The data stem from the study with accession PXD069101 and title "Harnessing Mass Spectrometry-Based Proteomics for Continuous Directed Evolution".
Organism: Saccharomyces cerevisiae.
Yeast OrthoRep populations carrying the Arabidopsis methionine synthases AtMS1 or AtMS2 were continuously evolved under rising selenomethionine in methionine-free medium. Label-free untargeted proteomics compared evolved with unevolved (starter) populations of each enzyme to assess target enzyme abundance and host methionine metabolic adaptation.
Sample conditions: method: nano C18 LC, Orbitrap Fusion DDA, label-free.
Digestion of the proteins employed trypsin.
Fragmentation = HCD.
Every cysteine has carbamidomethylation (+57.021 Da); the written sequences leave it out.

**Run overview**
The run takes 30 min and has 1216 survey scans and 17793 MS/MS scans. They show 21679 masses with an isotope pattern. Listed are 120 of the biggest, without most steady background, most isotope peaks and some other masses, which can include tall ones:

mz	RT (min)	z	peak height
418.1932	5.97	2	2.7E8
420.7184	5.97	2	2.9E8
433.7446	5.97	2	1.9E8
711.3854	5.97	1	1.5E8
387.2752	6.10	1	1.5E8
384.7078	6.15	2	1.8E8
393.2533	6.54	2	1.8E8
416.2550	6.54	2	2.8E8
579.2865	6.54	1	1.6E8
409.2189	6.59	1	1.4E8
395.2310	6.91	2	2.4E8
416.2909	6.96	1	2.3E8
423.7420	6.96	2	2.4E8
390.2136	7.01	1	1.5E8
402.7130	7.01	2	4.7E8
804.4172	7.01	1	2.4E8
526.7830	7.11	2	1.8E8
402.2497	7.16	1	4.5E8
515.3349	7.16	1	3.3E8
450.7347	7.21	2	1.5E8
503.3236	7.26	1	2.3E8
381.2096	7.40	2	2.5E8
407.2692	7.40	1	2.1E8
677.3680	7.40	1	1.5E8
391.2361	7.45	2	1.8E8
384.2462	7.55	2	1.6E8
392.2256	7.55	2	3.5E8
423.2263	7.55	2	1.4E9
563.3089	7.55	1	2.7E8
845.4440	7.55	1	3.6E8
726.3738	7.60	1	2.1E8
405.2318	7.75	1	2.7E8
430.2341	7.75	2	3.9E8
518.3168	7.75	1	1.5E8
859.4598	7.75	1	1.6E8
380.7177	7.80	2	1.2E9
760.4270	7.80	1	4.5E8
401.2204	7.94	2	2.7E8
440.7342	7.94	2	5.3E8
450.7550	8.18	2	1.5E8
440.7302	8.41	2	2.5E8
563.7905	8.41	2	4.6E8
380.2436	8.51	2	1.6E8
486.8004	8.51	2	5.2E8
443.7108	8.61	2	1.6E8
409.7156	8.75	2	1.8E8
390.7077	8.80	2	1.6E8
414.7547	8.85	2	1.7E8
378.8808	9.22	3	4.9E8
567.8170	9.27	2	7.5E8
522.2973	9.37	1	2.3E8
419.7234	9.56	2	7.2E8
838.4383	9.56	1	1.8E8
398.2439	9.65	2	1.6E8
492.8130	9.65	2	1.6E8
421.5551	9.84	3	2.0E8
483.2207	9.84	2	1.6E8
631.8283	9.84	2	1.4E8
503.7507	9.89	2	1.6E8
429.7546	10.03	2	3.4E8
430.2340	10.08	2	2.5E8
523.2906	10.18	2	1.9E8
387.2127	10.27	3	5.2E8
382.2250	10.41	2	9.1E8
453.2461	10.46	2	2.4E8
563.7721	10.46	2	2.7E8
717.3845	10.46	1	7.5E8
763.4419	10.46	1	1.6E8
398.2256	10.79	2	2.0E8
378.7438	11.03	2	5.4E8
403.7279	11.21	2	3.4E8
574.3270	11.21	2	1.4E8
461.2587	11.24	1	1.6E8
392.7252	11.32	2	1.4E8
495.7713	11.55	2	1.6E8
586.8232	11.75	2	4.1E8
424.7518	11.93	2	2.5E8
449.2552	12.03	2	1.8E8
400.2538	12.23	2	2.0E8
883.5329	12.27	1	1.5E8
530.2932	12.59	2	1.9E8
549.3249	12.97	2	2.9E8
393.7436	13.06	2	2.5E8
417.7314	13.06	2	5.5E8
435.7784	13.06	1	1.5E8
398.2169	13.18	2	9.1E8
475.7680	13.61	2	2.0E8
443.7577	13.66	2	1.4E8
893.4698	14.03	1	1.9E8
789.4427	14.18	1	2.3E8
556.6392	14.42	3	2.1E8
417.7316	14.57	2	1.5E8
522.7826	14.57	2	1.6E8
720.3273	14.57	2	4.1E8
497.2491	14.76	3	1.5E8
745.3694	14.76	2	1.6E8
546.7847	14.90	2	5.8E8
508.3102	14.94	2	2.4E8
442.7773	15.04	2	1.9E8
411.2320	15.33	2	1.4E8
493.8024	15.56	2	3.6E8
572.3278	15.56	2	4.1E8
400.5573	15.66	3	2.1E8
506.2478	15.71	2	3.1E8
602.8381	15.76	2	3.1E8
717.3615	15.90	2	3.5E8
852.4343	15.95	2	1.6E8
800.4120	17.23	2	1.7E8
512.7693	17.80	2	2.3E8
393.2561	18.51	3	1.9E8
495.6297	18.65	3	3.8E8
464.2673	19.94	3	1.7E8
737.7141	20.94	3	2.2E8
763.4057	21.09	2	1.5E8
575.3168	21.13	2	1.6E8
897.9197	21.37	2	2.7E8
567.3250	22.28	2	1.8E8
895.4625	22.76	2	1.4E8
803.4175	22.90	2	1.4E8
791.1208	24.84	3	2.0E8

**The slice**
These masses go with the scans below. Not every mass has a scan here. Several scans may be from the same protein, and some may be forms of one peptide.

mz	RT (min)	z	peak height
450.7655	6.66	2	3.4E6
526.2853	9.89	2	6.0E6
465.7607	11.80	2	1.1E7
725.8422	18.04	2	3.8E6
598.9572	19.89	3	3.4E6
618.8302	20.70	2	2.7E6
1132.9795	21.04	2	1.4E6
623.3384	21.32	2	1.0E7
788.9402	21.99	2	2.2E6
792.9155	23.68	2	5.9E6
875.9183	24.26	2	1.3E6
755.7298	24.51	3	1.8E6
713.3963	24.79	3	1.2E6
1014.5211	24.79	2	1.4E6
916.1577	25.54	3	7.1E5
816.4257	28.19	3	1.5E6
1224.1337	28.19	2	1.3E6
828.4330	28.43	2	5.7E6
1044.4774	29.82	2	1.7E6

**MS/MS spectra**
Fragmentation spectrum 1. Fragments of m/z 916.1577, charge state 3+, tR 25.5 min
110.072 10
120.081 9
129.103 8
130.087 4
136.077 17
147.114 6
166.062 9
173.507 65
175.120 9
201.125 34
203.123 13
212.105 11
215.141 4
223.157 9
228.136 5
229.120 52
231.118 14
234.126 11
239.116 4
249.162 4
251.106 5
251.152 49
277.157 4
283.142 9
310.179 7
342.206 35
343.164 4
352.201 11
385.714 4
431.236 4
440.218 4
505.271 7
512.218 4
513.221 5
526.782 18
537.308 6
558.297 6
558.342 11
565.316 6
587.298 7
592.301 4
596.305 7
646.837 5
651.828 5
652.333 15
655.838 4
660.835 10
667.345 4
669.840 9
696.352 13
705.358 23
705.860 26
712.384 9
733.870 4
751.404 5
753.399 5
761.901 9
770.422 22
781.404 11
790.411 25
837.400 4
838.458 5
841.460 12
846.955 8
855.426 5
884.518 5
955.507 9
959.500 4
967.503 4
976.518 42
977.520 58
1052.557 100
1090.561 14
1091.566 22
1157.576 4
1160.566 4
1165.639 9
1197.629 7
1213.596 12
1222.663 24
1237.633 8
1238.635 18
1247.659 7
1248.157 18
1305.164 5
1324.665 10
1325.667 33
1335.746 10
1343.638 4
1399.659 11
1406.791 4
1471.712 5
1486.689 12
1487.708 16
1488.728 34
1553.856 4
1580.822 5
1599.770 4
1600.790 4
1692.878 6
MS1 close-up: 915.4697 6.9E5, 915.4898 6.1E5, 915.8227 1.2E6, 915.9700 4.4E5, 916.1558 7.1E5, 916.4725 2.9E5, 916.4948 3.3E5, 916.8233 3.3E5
Peak labels: 1052.557 is y10 | 251.152 is b2 | 705.860 is b13^2+ 13C | 790.411 is b15^2+ | 1222.663 is y12 | 705.358 is b13^2+ | 770.422 is y7 | 526.782 is y10^2+ | 1248.157 is y24^2+ 13C | 696.352 is b13-H2O^2+ | 841.460 is y8 | 781.404 is b15-H2O^2+ | 352.201 is b3 | 558.342 is y5 | 1335.746 is y13 | 660.835 is b12-H2O^2+ | 110.072 is imm. H | 120.081 is imm. F | 175.120 is y1 | 223.157 is a2 | 955.507 is y9 | 283.142 is int. PNA | 761.901 is b14^2+ | 1165.639 is y11 | 669.840 is b12^2+ | 846.955 is b16^2+ | 587.298 is b11-H2O^2+ | 596.305 is b11^2+ | 1247.659 is y24^2+ | 753.399 is y7-NH3 | 967.503 is b9 | 1406.791 is y14 | 1553.856 is y15 | 385.714 is y7^2+
Possible identities:
* LHTAGWTSLHSFAIGLPNAPDLQAAR picked at isotope +2 | almost certain, 99%
Source protein: Asparagine synthetase [glutamine-hydrolyzing] 1 (ASN1, P49089)

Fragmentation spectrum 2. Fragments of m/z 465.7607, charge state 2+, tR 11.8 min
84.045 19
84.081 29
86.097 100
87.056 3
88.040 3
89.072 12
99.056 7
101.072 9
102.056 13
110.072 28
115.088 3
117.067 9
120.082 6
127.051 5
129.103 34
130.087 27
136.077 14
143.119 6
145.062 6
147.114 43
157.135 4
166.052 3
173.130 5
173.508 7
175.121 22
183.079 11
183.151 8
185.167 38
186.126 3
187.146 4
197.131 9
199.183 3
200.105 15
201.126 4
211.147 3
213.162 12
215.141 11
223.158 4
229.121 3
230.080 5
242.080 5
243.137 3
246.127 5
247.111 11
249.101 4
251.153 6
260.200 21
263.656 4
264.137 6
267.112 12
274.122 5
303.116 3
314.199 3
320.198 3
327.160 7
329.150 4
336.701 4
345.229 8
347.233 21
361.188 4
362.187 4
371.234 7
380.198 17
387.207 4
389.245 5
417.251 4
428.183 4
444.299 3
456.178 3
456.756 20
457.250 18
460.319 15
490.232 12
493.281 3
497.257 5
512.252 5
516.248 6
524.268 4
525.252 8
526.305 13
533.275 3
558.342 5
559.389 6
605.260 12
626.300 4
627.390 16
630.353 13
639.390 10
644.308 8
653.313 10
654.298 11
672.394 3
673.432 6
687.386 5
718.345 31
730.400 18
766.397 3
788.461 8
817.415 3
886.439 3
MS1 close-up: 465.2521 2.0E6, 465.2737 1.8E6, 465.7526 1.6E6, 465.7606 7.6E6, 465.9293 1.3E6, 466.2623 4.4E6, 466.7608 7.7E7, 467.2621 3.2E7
Peak labels: 86.097 is imm. L/I | 147.114 is y1 | 129.103 is y1-H2O | 84.081 is imm. K-NH3 | 110.072 is imm. H | 130.087 is y1-NH3 | 260.200 is y2 | 456.756 is prec-H2O^2+ | 84.045 is imm. E-H2O | 457.250 is prec-NH3^2+ | 380.198 is int. LHE | 136.077 is imm. Y | 102.056 is imm. E | 526.305 is y4 | 654.298 is b5-NH3 | 639.390 is y5 | 653.313 is b5-H2O | 101.072 is a1 | 525.252 is b4-NH3 | 371.234 is y3-H2O | 327.160 is b5-H2O^2+ | 264.137 is a2 | 389.245 is y3 | 274.122 is b2-H2O | 524.268 is b4-H2O | 263.656 is y4^2+ | 387.207 is b3-H2O | 362.187 is int. LHE-H2O | 493.281 is int. LHEI | 320.198 is y5^2+ | 766.397 is b6-H2O
Possible identities:
* QYLHEIK | almost certain, 99%
Source protein: Elongation factor 2 (EFT1, P32324)

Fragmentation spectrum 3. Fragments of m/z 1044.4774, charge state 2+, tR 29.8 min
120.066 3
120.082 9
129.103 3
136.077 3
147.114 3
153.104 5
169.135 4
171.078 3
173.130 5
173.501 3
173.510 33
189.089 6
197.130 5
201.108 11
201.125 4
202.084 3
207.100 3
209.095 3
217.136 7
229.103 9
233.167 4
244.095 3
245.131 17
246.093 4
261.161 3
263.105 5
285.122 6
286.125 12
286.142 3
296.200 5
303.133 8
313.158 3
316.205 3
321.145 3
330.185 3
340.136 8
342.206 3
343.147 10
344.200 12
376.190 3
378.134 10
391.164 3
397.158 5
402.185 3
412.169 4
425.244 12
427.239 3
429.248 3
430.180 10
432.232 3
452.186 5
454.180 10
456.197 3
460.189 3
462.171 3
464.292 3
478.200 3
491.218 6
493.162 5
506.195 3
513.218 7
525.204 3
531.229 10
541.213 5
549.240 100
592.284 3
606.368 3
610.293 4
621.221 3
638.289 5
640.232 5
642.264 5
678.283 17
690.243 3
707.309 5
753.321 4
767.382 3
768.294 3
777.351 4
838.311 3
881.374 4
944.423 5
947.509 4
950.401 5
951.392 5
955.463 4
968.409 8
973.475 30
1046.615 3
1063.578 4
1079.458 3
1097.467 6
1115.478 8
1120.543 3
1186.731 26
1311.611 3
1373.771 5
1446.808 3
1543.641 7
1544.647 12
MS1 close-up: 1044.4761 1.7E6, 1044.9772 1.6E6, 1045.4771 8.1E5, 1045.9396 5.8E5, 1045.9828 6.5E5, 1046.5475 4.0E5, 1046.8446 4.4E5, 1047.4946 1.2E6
Peak labels: 549.240 is y6 | 973.475 is y10 | 678.283 is y7 | 286.125 is int. PMG | 425.244 is int. PVVE | 344.200 is int. FPV | 343.147 is int. PMGG | 430.180 is int. PMGGS | 378.134 is int. FDD | 531.229 is y6-H2O | 120.082 is imm. F | 968.409 is b8 | 1115.478 is b9 | 303.133 is y4-H2O | 491.218 is b4 | 1097.467 is b9-H2O | 189.089 is y2-H2O | 296.200 is int. PVV | 452.186 is y5 | 950.401 is b8-H2O | 493.162 is int. DDFD | 638.289 is b5 | 246.093 is int. MGG | 610.293 is a5 | 233.167 is a2 | 881.374 is b7 | 753.321 is b6 | 777.351 is y8 | 955.463 is y10-H2O | 321.145 is y4 | 391.164 is int. FDQ | 525.204 is int. FDDF | 1311.611 is b11 | 207.100 is y2 | 120.066 is y1 | 376.190 is b3 | 202.084 is int. GGS | 261.161 is b2 | 506.195 is int. DFDQ | 478.200 is int. FDQS | 1120.543 is y11
Possible identities:
* LFDDFDQSFPVVEPMGGST | almost certain, 99%
Source protein: Alkyl/aryl-sulfatase BDS1 (BDS1, Q08347)

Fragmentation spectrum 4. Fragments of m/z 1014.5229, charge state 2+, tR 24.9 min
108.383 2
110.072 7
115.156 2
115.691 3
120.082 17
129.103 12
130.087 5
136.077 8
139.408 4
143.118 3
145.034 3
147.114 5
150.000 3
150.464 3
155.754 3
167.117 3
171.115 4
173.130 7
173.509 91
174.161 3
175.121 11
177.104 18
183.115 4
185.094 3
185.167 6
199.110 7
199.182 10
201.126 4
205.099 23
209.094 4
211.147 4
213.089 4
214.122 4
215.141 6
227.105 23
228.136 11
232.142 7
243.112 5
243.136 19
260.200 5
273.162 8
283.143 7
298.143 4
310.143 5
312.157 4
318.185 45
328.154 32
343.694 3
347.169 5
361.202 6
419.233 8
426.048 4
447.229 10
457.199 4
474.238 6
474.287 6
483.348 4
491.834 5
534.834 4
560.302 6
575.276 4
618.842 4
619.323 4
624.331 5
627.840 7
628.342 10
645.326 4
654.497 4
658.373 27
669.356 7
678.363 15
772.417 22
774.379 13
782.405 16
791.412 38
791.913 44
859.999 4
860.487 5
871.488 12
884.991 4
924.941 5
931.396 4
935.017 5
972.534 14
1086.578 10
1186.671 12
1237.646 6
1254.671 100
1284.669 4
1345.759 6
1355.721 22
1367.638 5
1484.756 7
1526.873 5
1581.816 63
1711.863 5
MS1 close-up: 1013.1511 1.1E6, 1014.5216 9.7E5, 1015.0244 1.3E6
Peak labels: 1254.671 is y11 | 1581.816 is y14 | 318.185 is b3 | 791.913 is y14^2+ 13C | 791.412 is y14^2+ | 328.154 is int. PET | 658.373 is y5 | 205.099 is b2 | 227.105 is int. EP | 772.417 is y6 | 1355.721 is y12 | 243.136 is int. LE | 177.104 is a2 | 120.082 is imm. F | 782.405 is y14-H2O^2+ | 678.363 is y12^2+ | 972.534 is y8 | 774.379 is b7 | 871.488 is y7 | 175.121 is y1 | 447.229 is b4 | 628.342 is y11^2+ 13C | 1086.578 is y9 | 419.233 is a4 | 1484.756 is y13 | 283.143 is int. PAN | 627.840 is y11^2+ | 669.356 is y12-H2O^2+ | 173.130 is int. TV-CO | 199.110 is int. TP | 361.202 is y2 | 474.287 is y3 | 215.141 is int. LE-CO | 1237.646 is y11-NH3 | 310.143 is int. PET-H2O | 619.323 is y11-NH3^2+ | 457.199 is int. EPET | 201.126 is int. TV | 214.122 is int. VN | 209.094 is int. EP-H2O | 171.115 is int. TP-CO | 183.115 is int. TV-H2O | 185.094 is int. PS
Possible identities:
* GFLEPETPANTVNPSLWR | almost certain, 99%
Source protein: Alkyl/aryl-sulfatase BDS1 (BDS1, Q08347)

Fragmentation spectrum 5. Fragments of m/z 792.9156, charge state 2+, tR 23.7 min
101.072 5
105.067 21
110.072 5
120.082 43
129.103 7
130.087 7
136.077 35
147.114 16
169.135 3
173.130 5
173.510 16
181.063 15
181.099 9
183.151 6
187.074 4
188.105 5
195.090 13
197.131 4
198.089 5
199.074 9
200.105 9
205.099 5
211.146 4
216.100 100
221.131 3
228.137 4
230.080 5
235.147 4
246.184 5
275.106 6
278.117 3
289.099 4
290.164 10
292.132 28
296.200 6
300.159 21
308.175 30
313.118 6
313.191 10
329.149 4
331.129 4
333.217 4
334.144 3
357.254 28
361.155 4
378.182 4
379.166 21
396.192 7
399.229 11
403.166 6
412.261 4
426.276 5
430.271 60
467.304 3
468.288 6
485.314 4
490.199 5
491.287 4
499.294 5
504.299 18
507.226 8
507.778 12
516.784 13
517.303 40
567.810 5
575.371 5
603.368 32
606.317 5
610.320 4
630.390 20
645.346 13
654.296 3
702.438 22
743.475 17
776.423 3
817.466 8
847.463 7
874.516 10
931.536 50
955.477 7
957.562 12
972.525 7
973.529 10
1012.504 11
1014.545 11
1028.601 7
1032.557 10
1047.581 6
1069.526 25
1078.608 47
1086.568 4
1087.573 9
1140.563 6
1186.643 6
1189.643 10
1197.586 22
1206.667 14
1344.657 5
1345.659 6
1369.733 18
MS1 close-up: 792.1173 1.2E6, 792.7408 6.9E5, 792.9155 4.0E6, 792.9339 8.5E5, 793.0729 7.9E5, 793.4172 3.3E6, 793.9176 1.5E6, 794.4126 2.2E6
Peak labels: 216.100 is b2 | 430.271 is y4 | 931.536 is y9 | 1078.608 is y10 | 120.082 is imm. F | 517.303 is y5 | 136.077 is imm. Y | 292.132 is int. QY | 379.166 is b3 | 630.390 is y6 | 1369.733 is y12 | 743.475 is y7 | 147.114 is y1 | 1206.667 is y11 | 874.516 is y8 | 1189.643 is y11-NH3 | 199.074 is b2-NH3 | 507.226 is b4 | 129.103 is y1-H2O | 130.087 is y1-NH3 | 101.072 is imm. Q | 198.089 is b2-H2O | 499.294 is y5-H2O | 246.184 is y2 | 188.105 is a2 | 205.099 is int. FG | 490.199 is b4-NH3 | 333.217 is y3 | 412.261 is y4-H2O | 361.155 is b3-H2O | 654.296 is b5
Possible identities:
* SQYQFGMLLSPSVK | almost certain, 99%
Source protein: Alkyl/aryl-sulfatase BDS1 (BDS1, Q08347)

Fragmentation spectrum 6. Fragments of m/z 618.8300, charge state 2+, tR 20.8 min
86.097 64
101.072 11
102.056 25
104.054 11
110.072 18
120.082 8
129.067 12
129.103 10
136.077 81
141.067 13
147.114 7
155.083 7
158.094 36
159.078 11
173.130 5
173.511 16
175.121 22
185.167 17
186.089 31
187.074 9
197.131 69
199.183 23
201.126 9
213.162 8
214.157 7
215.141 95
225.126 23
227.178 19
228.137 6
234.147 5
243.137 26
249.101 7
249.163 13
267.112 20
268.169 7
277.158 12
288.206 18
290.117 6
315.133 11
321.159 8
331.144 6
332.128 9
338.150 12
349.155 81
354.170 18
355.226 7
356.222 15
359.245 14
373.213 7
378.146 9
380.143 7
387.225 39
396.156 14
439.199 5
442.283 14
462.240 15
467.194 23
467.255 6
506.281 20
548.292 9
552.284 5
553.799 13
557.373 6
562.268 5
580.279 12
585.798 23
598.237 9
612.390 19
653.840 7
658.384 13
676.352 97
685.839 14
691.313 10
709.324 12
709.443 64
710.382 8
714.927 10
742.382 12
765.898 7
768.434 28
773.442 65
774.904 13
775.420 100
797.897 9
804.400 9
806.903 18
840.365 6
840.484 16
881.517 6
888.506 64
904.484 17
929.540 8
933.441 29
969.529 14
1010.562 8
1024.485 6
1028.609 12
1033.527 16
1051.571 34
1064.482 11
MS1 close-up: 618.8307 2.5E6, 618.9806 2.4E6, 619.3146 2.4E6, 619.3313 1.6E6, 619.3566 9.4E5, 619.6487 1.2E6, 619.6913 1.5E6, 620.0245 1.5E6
Peak labels: 775.420 is y7 | 676.352 is y6 | 349.155 is b3 | 136.077 is imm. Y | 86.097 is imm. L/I | 888.506 is y8 | 158.094 is a2 | 1051.571 is y9 | 186.089 is b2 | 102.056 is imm. E | 175.121 is y1 | 288.206 is y2 | 462.240 is b4 | 104.054 is imm. M | 548.292 is y4 | 332.128 is b3-NH3 | 321.159 is a3 | 331.144 is b3-H2O | 228.137 is int. VGA
Possible identities:
* NAYLVGAMELR | almost certain, 99%
Source protein: Alkyl/aryl-sulfatase BDS1 (BDS1, Q08347)

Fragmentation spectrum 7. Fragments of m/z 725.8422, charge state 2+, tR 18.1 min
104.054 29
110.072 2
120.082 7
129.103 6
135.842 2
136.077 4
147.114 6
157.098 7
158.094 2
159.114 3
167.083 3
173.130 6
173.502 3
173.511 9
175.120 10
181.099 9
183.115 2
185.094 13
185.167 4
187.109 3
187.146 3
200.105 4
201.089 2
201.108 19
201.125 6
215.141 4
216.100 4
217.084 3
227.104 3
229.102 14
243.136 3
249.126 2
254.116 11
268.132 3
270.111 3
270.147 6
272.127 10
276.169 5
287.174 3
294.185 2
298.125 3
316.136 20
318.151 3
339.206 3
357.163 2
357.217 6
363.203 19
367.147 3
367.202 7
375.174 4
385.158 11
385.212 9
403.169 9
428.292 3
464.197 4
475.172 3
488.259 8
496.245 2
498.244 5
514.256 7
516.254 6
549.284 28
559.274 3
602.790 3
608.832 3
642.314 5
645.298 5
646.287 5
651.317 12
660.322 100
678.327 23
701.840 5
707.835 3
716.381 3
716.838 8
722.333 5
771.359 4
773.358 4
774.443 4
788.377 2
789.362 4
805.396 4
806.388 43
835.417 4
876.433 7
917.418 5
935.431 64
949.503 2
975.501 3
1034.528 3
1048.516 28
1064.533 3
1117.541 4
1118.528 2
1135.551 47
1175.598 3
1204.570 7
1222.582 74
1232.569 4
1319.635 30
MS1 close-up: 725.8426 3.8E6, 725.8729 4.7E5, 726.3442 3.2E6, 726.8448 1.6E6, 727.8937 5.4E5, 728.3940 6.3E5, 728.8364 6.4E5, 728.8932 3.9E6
Peak labels: 660.322 is y11^2+ | 1222.582 is y10 | 935.431 is y7 | 1135.551 is y9 | 806.388 is y6 | 1319.635 is y11 | 104.054 is imm. M | 549.284 is y4 | 1048.516 is y8 | 678.327 is y5 | 316.136 is b3 | 363.203 is y3 | 201.108 is a2 | 229.102 is b2 | 185.094 is int. PS | 651.317 is y11-H2O^2+ | 254.116 is int. PSS-H2O | 385.158 is b4-H2O | 272.127 is int. PSS | 175.120 is y1 | 403.169 is b4 | 385.212 is int. PSSL | 716.838 is prec-H2O^2+ | 488.259 is a5 | 514.256 is int. PSSLE | 157.098 is int. PS-CO | 1204.570 is y10-H2O | 173.130 is int. SL-CO | 516.254 is b5 | 201.125 is int. SL | 276.169 is y2 | 498.244 is b5-H2O | 645.298 is b6 | 642.314 is int. PSSLEQ | 917.418 is y7-H2O | 215.141 is int. LE-CO | 789.362 is y6-NH3 | 375.174 is a4 | 773.358 is b7 | 1117.541 is y9-H2O | 298.125 is b3-H2O | 243.136 is int. LE | 602.790 is y10-H2O^2+ | 559.274 is y9-H2O^2+ | 167.083 is int. PS-H2O | 788.377 is y6-H2O | 1118.528 is y9-NH3 | 183.115 is int. SL-H2O | 158.094 is y1-NH3
Possible identities:
* MPSSLEQEWSTR | almost certain, 99%
Source protein: Alkyl/aryl-sulfatase BDS1 (BDS1, Q08347)

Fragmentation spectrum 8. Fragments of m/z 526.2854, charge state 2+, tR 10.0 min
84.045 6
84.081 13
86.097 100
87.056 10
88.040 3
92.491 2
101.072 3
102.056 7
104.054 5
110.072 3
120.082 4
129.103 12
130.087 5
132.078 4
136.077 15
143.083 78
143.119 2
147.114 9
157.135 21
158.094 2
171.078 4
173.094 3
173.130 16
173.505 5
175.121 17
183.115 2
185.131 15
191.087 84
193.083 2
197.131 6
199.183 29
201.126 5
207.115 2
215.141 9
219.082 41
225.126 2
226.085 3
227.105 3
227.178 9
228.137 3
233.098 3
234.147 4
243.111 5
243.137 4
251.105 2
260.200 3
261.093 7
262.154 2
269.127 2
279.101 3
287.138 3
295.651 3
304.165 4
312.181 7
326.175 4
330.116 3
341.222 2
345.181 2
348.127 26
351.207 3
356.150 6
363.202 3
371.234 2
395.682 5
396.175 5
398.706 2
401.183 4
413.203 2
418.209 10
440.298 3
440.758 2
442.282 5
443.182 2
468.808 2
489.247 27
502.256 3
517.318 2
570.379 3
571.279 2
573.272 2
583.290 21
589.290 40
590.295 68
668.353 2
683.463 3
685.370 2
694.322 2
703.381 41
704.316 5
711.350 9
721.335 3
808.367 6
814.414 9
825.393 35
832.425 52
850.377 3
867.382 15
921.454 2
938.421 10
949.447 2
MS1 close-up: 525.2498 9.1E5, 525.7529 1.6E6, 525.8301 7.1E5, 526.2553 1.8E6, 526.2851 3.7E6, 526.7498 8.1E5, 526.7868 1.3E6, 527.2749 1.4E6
Peak labels: 86.097 is imm. L/I | 825.393 is y7 | 199.183 is a2 | 583.290 is y5 | 175.121 is y1 | 136.077 is imm. Y | 87.056 is imm. N | 711.350 is y6 | 227.178 is b2 | 808.367 is y7-NH3 | 84.045 is imm. Q-NH3 | 101.072 is imm. Q | 363.202 is y3 | 341.222 is b3 | 413.203 is y7^2+ | 158.094 is y1-NH3 | 262.154 is y2 | 694.322 is y6-NH3 | 921.454 is y8-NH3
Possible identities:
* LLNQGYTSR | almost certain, 99%
Source protein: Alkyl/aryl-sulfatase BDS1 (BDS1, Q08347)
Probable co-eluting peptide: SMELTANER (2+, m/z 525.75): 219.082 is b2 | 304.165 is y2 | 348.127 is b3 | 418.209 is y3 | 489.247 is y4 | 590.295 is y5 | 703.381 is y6 | 832.425 is y7

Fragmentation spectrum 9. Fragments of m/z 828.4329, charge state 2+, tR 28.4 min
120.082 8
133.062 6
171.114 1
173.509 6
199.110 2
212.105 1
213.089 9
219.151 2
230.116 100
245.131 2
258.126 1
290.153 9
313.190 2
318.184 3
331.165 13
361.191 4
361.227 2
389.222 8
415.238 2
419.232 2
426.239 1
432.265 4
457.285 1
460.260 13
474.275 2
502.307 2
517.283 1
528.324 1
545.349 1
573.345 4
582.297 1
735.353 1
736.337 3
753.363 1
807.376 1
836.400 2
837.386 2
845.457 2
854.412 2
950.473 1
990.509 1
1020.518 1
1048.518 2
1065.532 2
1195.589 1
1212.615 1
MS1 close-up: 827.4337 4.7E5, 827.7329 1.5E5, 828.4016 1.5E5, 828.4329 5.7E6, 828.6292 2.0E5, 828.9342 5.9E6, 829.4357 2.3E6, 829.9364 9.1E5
Peak labels: 230.116 is y2 | 460.260 is b5 | 331.165 is y3 | 213.089 is y2-NH3 | 290.153 is b3 | 389.222 is b4 | 120.082 is imm. F | 133.062 is y1 | 573.345 is b6 | 432.265 is a5 | 318.184 is int. AFV | 845.457 is b9 | 361.227 is a4 | 199.110 is int. TP | 1048.518 is b11-NH3 | 419.232 is int. GFLT | 426.239 is y4-H2O | 171.114 is int. VA | 990.509 is b10-H2O | 1212.615 is b12 | 545.349 is a6 | 1195.589 is b12-NH3 | 212.105 is y2-H2O
Possible identities:
* AAFVAIGNTYGFLTPN | almost certain, 99%
Source protein: Small ribosomal subunit protein uS5 (RPS2, P25443)

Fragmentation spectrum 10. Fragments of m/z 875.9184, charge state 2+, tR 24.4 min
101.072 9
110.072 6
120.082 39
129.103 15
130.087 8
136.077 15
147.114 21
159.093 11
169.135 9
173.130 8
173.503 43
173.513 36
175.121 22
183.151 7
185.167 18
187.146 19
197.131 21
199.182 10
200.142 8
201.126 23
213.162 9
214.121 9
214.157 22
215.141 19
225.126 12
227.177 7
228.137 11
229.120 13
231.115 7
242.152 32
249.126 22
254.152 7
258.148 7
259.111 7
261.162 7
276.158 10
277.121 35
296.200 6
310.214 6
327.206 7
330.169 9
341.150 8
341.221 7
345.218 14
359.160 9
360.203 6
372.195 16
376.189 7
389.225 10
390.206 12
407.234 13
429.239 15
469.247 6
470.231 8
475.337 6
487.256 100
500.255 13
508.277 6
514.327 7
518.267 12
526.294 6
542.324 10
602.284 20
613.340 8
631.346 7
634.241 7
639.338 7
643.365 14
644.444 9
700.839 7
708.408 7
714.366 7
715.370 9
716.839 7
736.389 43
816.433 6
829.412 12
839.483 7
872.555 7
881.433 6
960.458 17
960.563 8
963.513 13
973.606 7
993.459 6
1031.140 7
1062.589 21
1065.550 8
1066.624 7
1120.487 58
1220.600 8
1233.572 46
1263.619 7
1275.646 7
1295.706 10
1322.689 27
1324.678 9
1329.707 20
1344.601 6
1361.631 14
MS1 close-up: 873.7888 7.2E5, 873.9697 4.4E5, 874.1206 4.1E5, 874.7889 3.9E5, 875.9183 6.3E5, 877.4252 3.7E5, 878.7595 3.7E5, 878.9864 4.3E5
Peak labels: 487.256 is y4 | 1120.487 is y9 | 1233.572 is y10 | 120.082 is imm. F | 277.121 is b2 | 249.126 is a2 | 147.114 is y1 | 602.284 is y5 | 960.458 is y8 | 372.195 is b3-H2O | 129.103 is y1-H2O | 1361.631 is b11 | 500.255 is b4-H2O | 518.267 is b4 | 829.412 is y7 | 390.206 is b3 | 276.158 is y2 | 389.225 is int. FLQ | 101.072 is imm. Q | 715.370 is y6 | 613.340 is b5-H2O | 130.087 is y1-NH3 | 470.231 is y4-NH3 | 341.150 is int. PNE | 259.111 is b2-H2O | 631.346 is b5 | 258.148 is y2-H2O | 1344.601 is b11-NH3 | 469.247 is y4-H2O
Possible identities:
* EFLQLCMNIDPNEK | almost certain, 99%
Source protein: Asparagine synthetase [glutamine-hydrolyzing] 1 (ASN1, P49089)

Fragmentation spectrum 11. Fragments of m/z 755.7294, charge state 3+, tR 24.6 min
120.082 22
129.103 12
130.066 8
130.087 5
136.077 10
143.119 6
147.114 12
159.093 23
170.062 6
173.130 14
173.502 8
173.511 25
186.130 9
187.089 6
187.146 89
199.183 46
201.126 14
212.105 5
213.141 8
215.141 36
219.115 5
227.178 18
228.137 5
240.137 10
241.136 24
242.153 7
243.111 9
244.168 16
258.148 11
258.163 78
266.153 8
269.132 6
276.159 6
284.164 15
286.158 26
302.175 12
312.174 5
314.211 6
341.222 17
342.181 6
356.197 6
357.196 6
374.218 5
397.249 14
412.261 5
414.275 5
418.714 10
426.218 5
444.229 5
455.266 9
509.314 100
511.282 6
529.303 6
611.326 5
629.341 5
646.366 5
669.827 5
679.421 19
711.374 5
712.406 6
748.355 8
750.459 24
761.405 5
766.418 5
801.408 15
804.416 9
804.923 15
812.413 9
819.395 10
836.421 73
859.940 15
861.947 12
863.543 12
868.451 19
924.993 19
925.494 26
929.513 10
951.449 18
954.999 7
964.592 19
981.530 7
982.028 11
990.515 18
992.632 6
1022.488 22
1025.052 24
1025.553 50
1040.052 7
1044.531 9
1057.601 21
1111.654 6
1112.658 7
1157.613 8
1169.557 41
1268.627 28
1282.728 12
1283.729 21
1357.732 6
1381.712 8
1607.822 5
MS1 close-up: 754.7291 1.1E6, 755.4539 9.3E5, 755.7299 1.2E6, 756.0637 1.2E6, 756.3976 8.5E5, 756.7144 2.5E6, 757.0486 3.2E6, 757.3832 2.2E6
Peak labels: 258.163 is a2 | 836.421 is y7 | 1169.557 is y10 | 1268.627 is y11 | 286.158 is b2 | 159.093 is imm. W | 120.082 is imm. F | 1022.488 is y9 | 951.449 is y8 | 990.515 is y18^2+ | 341.222 is int. QLV | 861.947 is y15^2+ | 258.148 is int. VAS | 819.395 is y7-NH3 | 240.137 is int. VAS-H2O | 418.714 is y7^2+ | 812.413 is y14^2+ | 455.266 is int. VNQL | 1381.712 is y12 | 954.999 is y17^2+ | 1040.052 is y19^2+ | 356.197 is int. NQL | 357.196 is b3 | 342.181 is int. VNQ | 511.282 is y4 | 426.218 is b4-H2O | 374.218 is y3 | 444.229 is b4
Possible identities:
* WVASVVNQLVFADPNNHQAR | almost certain, 99%
Source protein: Alkyl/aryl-sulfatase BDS1 (BDS1, Q08347)

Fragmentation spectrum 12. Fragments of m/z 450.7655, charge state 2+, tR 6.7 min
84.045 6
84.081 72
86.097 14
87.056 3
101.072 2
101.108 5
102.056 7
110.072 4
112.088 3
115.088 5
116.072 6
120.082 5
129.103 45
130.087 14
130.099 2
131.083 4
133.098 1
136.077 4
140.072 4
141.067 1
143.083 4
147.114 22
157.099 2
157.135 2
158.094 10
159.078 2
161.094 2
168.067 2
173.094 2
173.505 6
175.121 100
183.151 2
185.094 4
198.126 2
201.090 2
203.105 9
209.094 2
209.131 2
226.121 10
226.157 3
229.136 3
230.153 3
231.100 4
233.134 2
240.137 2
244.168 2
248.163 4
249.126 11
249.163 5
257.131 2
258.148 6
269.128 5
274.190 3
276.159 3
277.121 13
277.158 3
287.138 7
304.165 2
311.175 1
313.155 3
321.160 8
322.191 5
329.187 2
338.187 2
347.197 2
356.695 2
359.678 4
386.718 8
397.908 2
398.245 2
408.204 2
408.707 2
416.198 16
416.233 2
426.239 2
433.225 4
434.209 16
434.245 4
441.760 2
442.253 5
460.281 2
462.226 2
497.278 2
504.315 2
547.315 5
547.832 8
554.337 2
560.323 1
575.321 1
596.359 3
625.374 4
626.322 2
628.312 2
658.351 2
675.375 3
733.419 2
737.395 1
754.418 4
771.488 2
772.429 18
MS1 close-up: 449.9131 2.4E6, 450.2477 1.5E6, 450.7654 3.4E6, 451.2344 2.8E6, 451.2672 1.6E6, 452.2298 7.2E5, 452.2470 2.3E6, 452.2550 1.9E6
Peak labels: 84.081 is imm. K-NH3 | 129.103 is y1-H2O | 147.114 is y1 | 772.429 is y7 | 130.087 is y1-NH3 | 86.097 is imm. L/I | 386.718 is y7^2+ | 102.056 is imm. E | 258.148 is y2-H2O | 84.045 is imm. E-H2O | 547.315 is y5 | 101.108 is a1 | 442.253 is prec-NH3^2+ | 625.374 is b6 | 754.418 is b7 | 276.159 is y2 | 675.375 is y6 | 313.155 is int. PQS | 226.157 is b2 | 497.278 is int. PQSLA | 460.281 is y4 | 347.197 is y3 | 426.239 is int. PQSL | 554.337 is b5 | 626.322 is int. PQSLAE | 101.072 is imm. Q | 441.760 is prec-H2O^2+ | 658.351 is y6-NH3 | 209.131 is b2-NH3 | 329.187 is y3-H2O | 737.395 is b7-NH3
Possible identities:
* KPQSLAEK | almost certain, 99%
Source protein: DnaJ homolog 1, mitochondrial (MDJ1, P35191)

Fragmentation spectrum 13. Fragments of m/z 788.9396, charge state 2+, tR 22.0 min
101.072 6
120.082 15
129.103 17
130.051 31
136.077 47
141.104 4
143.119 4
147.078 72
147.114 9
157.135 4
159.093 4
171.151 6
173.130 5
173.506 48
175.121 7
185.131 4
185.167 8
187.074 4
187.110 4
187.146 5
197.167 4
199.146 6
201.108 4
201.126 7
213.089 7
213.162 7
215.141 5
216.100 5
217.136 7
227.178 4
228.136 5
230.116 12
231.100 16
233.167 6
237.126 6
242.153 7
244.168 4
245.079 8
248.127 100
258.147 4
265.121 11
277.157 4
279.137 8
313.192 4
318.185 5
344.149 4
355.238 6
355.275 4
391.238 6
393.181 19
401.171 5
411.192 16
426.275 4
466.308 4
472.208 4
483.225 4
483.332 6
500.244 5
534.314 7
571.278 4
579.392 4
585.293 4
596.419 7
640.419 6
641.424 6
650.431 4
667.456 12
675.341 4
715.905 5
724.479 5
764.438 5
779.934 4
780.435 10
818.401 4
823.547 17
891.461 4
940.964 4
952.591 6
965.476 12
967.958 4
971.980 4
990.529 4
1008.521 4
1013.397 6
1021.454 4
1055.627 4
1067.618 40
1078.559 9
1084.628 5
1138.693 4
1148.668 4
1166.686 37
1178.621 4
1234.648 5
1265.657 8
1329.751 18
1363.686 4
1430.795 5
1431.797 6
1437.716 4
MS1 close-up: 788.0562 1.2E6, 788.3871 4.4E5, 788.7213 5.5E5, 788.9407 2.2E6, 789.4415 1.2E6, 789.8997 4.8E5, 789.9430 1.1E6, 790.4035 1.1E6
Peak labels: 248.127 is y2 | 147.078 is y1 | 136.077 is imm. Y | 1067.618 is b10 | 1166.686 is b11 | 130.051 is y1-NH3 | 393.181 is y3-H2O | 1329.751 is b12 | 823.547 is b8 | 231.100 is y2-NH3 | 411.192 is y3 | 230.116 is y2-H2O | 667.456 is b6 | 265.121 is int. YT | 245.079 is int. ED | 596.419 is b5 | 534.314 is b10^2+ | 242.153 is int. LQ | 952.591 is b9 | 1431.797 is b13 13C | 237.126 is int. YT-CO | 355.238 is int. LLQ | 101.072 is imm. Q | 483.332 is b4 | 1430.795 is b13 | 228.136 is int. AGV | 401.171 is int. GVED | 724.479 is b7 | 715.905 is b13^2+ | 1148.668 is b11-H2O | 313.192 is int. QLA | 157.135 is int. LA-CO | 185.131 is int. LA | 227.178 is int. LL | 344.149 is int. VED | 779.934 is prec-H2O^2+ | 466.308 is b4-NH3 | 426.275 is int. LQLA | 1138.693 is a11 | 579.392 is b5-NH3 | 355.275 is b3 | 650.431 is b6-NH3
Possible identities:
* KLLQLAGVEDVYTQ | almost certain, 99%
Source protein: Small ribosomal subunit protein uS5 (RPS2, P25443)

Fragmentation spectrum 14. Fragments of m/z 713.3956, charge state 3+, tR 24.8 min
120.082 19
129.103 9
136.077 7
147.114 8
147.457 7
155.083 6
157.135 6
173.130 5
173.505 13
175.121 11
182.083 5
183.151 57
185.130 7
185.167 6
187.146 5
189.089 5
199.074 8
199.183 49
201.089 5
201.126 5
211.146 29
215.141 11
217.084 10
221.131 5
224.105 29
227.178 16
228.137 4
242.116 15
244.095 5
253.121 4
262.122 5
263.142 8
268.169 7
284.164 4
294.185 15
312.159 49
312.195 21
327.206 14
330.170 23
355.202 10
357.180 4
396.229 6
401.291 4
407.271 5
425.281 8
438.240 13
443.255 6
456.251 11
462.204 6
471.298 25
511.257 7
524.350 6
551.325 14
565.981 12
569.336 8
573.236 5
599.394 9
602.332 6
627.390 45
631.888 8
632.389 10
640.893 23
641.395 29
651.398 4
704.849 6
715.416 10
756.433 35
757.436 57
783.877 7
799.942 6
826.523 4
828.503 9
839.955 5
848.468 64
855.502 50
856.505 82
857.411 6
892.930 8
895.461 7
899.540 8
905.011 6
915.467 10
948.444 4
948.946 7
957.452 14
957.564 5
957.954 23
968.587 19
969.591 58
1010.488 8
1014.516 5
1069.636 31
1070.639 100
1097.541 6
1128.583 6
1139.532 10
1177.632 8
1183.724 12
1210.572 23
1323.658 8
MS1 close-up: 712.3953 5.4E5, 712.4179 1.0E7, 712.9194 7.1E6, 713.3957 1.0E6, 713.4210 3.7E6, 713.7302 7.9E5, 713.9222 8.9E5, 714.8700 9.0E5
Peak labels: 848.468 is y15^2+ | 312.159 is b3-H2O | 471.298 is y4 | 330.170 is b3 | 217.084 is b2 | 599.394 is y5 | 129.103 is y1-H2O | 147.114 is y1 | 199.074 is b2-H2O | 799.942 is y14^2+ | 905.011 is y16^2+ | 443.255 is b4 | 839.955 is y15-NH3^2+ | 189.089 is a2 | 957.564 is y8 | 826.523 is y7
Possible identities:
* DTLLPGLQDEVMNIKPVQK | almost certain, 99%
Source protein: Small ribosomal subunit protein uS5 (RPS2, P25443)

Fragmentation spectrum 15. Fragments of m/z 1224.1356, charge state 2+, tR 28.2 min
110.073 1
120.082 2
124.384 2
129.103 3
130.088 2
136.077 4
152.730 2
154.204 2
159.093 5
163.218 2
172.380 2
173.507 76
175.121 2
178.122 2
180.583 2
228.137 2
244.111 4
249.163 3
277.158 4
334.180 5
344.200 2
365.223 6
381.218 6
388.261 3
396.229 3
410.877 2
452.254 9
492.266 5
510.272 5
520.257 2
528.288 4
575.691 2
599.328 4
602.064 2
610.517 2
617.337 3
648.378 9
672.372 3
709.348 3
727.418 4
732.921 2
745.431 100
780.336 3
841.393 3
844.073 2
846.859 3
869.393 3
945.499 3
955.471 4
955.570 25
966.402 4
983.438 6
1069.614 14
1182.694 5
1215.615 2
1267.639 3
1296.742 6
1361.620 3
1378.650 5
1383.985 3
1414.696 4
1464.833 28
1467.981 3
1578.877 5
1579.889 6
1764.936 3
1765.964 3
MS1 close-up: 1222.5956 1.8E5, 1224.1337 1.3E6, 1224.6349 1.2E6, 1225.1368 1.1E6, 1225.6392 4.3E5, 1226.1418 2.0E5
Peak labels: 745.431 is y7 | 1464.833 is y14 | 955.570 is y9 | 1069.614 is y10 | 648.378 is y6 | 452.254 is y4 | 983.438 is b8 | 1296.742 is y12 | 381.218 is y3 | 365.223 is int. PPVA | 1579.889 is y15 13C | 1378.650 is b12 | 334.180 is b3 | 1182.694 is y11 | 1578.877 is y15 | 159.093 is imm. W | 510.272 is int. PANLN | 492.266 is a4 | 277.158 is b2 | 599.328 is int. PPVAYA | 244.111 is int. GW | 966.402 is b8-NH3 | 528.288 is int. PPVAY | 136.077 is imm. Y | 1764.936 is y17 | 1361.620 is b12-NH3 | 869.393 is b7 | 249.163 is a2 | 129.103 is y1-H2O | 780.336 is b6-H2O | 396.229 is int. PANL | 841.393 is a7 | 732.921 is y14^2+ | 520.257 is b4 | 228.137 is int. NL | 1215.615 is prec-NH3^2+ | 130.088 is y1-NH3
Possible identities:
* YLGWYDANPANLNPLPPVAYAK | almost certain, 99%
Source protein: Alkyl/aryl-sulfatase BDS1 (BDS1, Q08347)

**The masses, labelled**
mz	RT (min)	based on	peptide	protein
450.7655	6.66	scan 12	KPQSLAEK	MDJ1
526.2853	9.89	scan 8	LLNQGYTSR	BDS1
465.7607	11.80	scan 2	QYLHEIK	EFT1
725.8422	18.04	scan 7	MPSSLEQEWSTR	BDS1
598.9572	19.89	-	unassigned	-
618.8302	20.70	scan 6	NAYLVGAMELR	BDS1
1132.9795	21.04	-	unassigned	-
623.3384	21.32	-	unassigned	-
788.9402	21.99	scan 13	KLLQLAGVEDVYTQ	RPS2
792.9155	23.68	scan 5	SQYQFGMLLSPSVK	BDS1
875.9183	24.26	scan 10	EFLQLCMNIDPNEK	ASN1
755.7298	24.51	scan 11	WVASVVNQLVFADPNNHQAR	BDS1
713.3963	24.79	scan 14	DTLLPGLQDEVMNIKPVQK	RPS2
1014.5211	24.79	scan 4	GFLEPETPANTVNPSLWR	BDS1
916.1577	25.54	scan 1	LHTAGWTSLHSFAIGLPNAPDLQAAR picked at isotope +2	ASN1
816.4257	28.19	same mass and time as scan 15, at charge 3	YLGWYDANPANLNPLPPVAYAK	BDS1
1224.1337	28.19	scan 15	YLGWYDANPANLNPLPPVAYAK	BDS1
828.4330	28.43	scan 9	AAFVAIGNTYGFLTPN	RPS2
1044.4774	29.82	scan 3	LFDDFDQSFPVVEPMGGST	BDS1

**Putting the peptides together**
- Scans 1 and 10: 2 peptides of Asparagine synthetase [glutamine-hydrolyzing] 1 (ASN1, P49089). These scans cover residues 279-304 and 427-440 of its 572 residues.
- Scans 3, 4, 5, 6, 7, 8, 11 and 15: 8 peptides of Alkyl/aryl-sulfatase BDS1 (BDS1, Q08347). These scans cover residues 73-90, 212-225, 368-376, 384-395, 412-433, 460-479, 500-510 and 628-646 of its 646 residues.
- Scans 9, 13 and 14: 3 peptides of Small ribosomal subunit protein uS5 (RPS2, P25443). These scans cover residues 70-88, 186-199 and 213-228 of its 254 residues.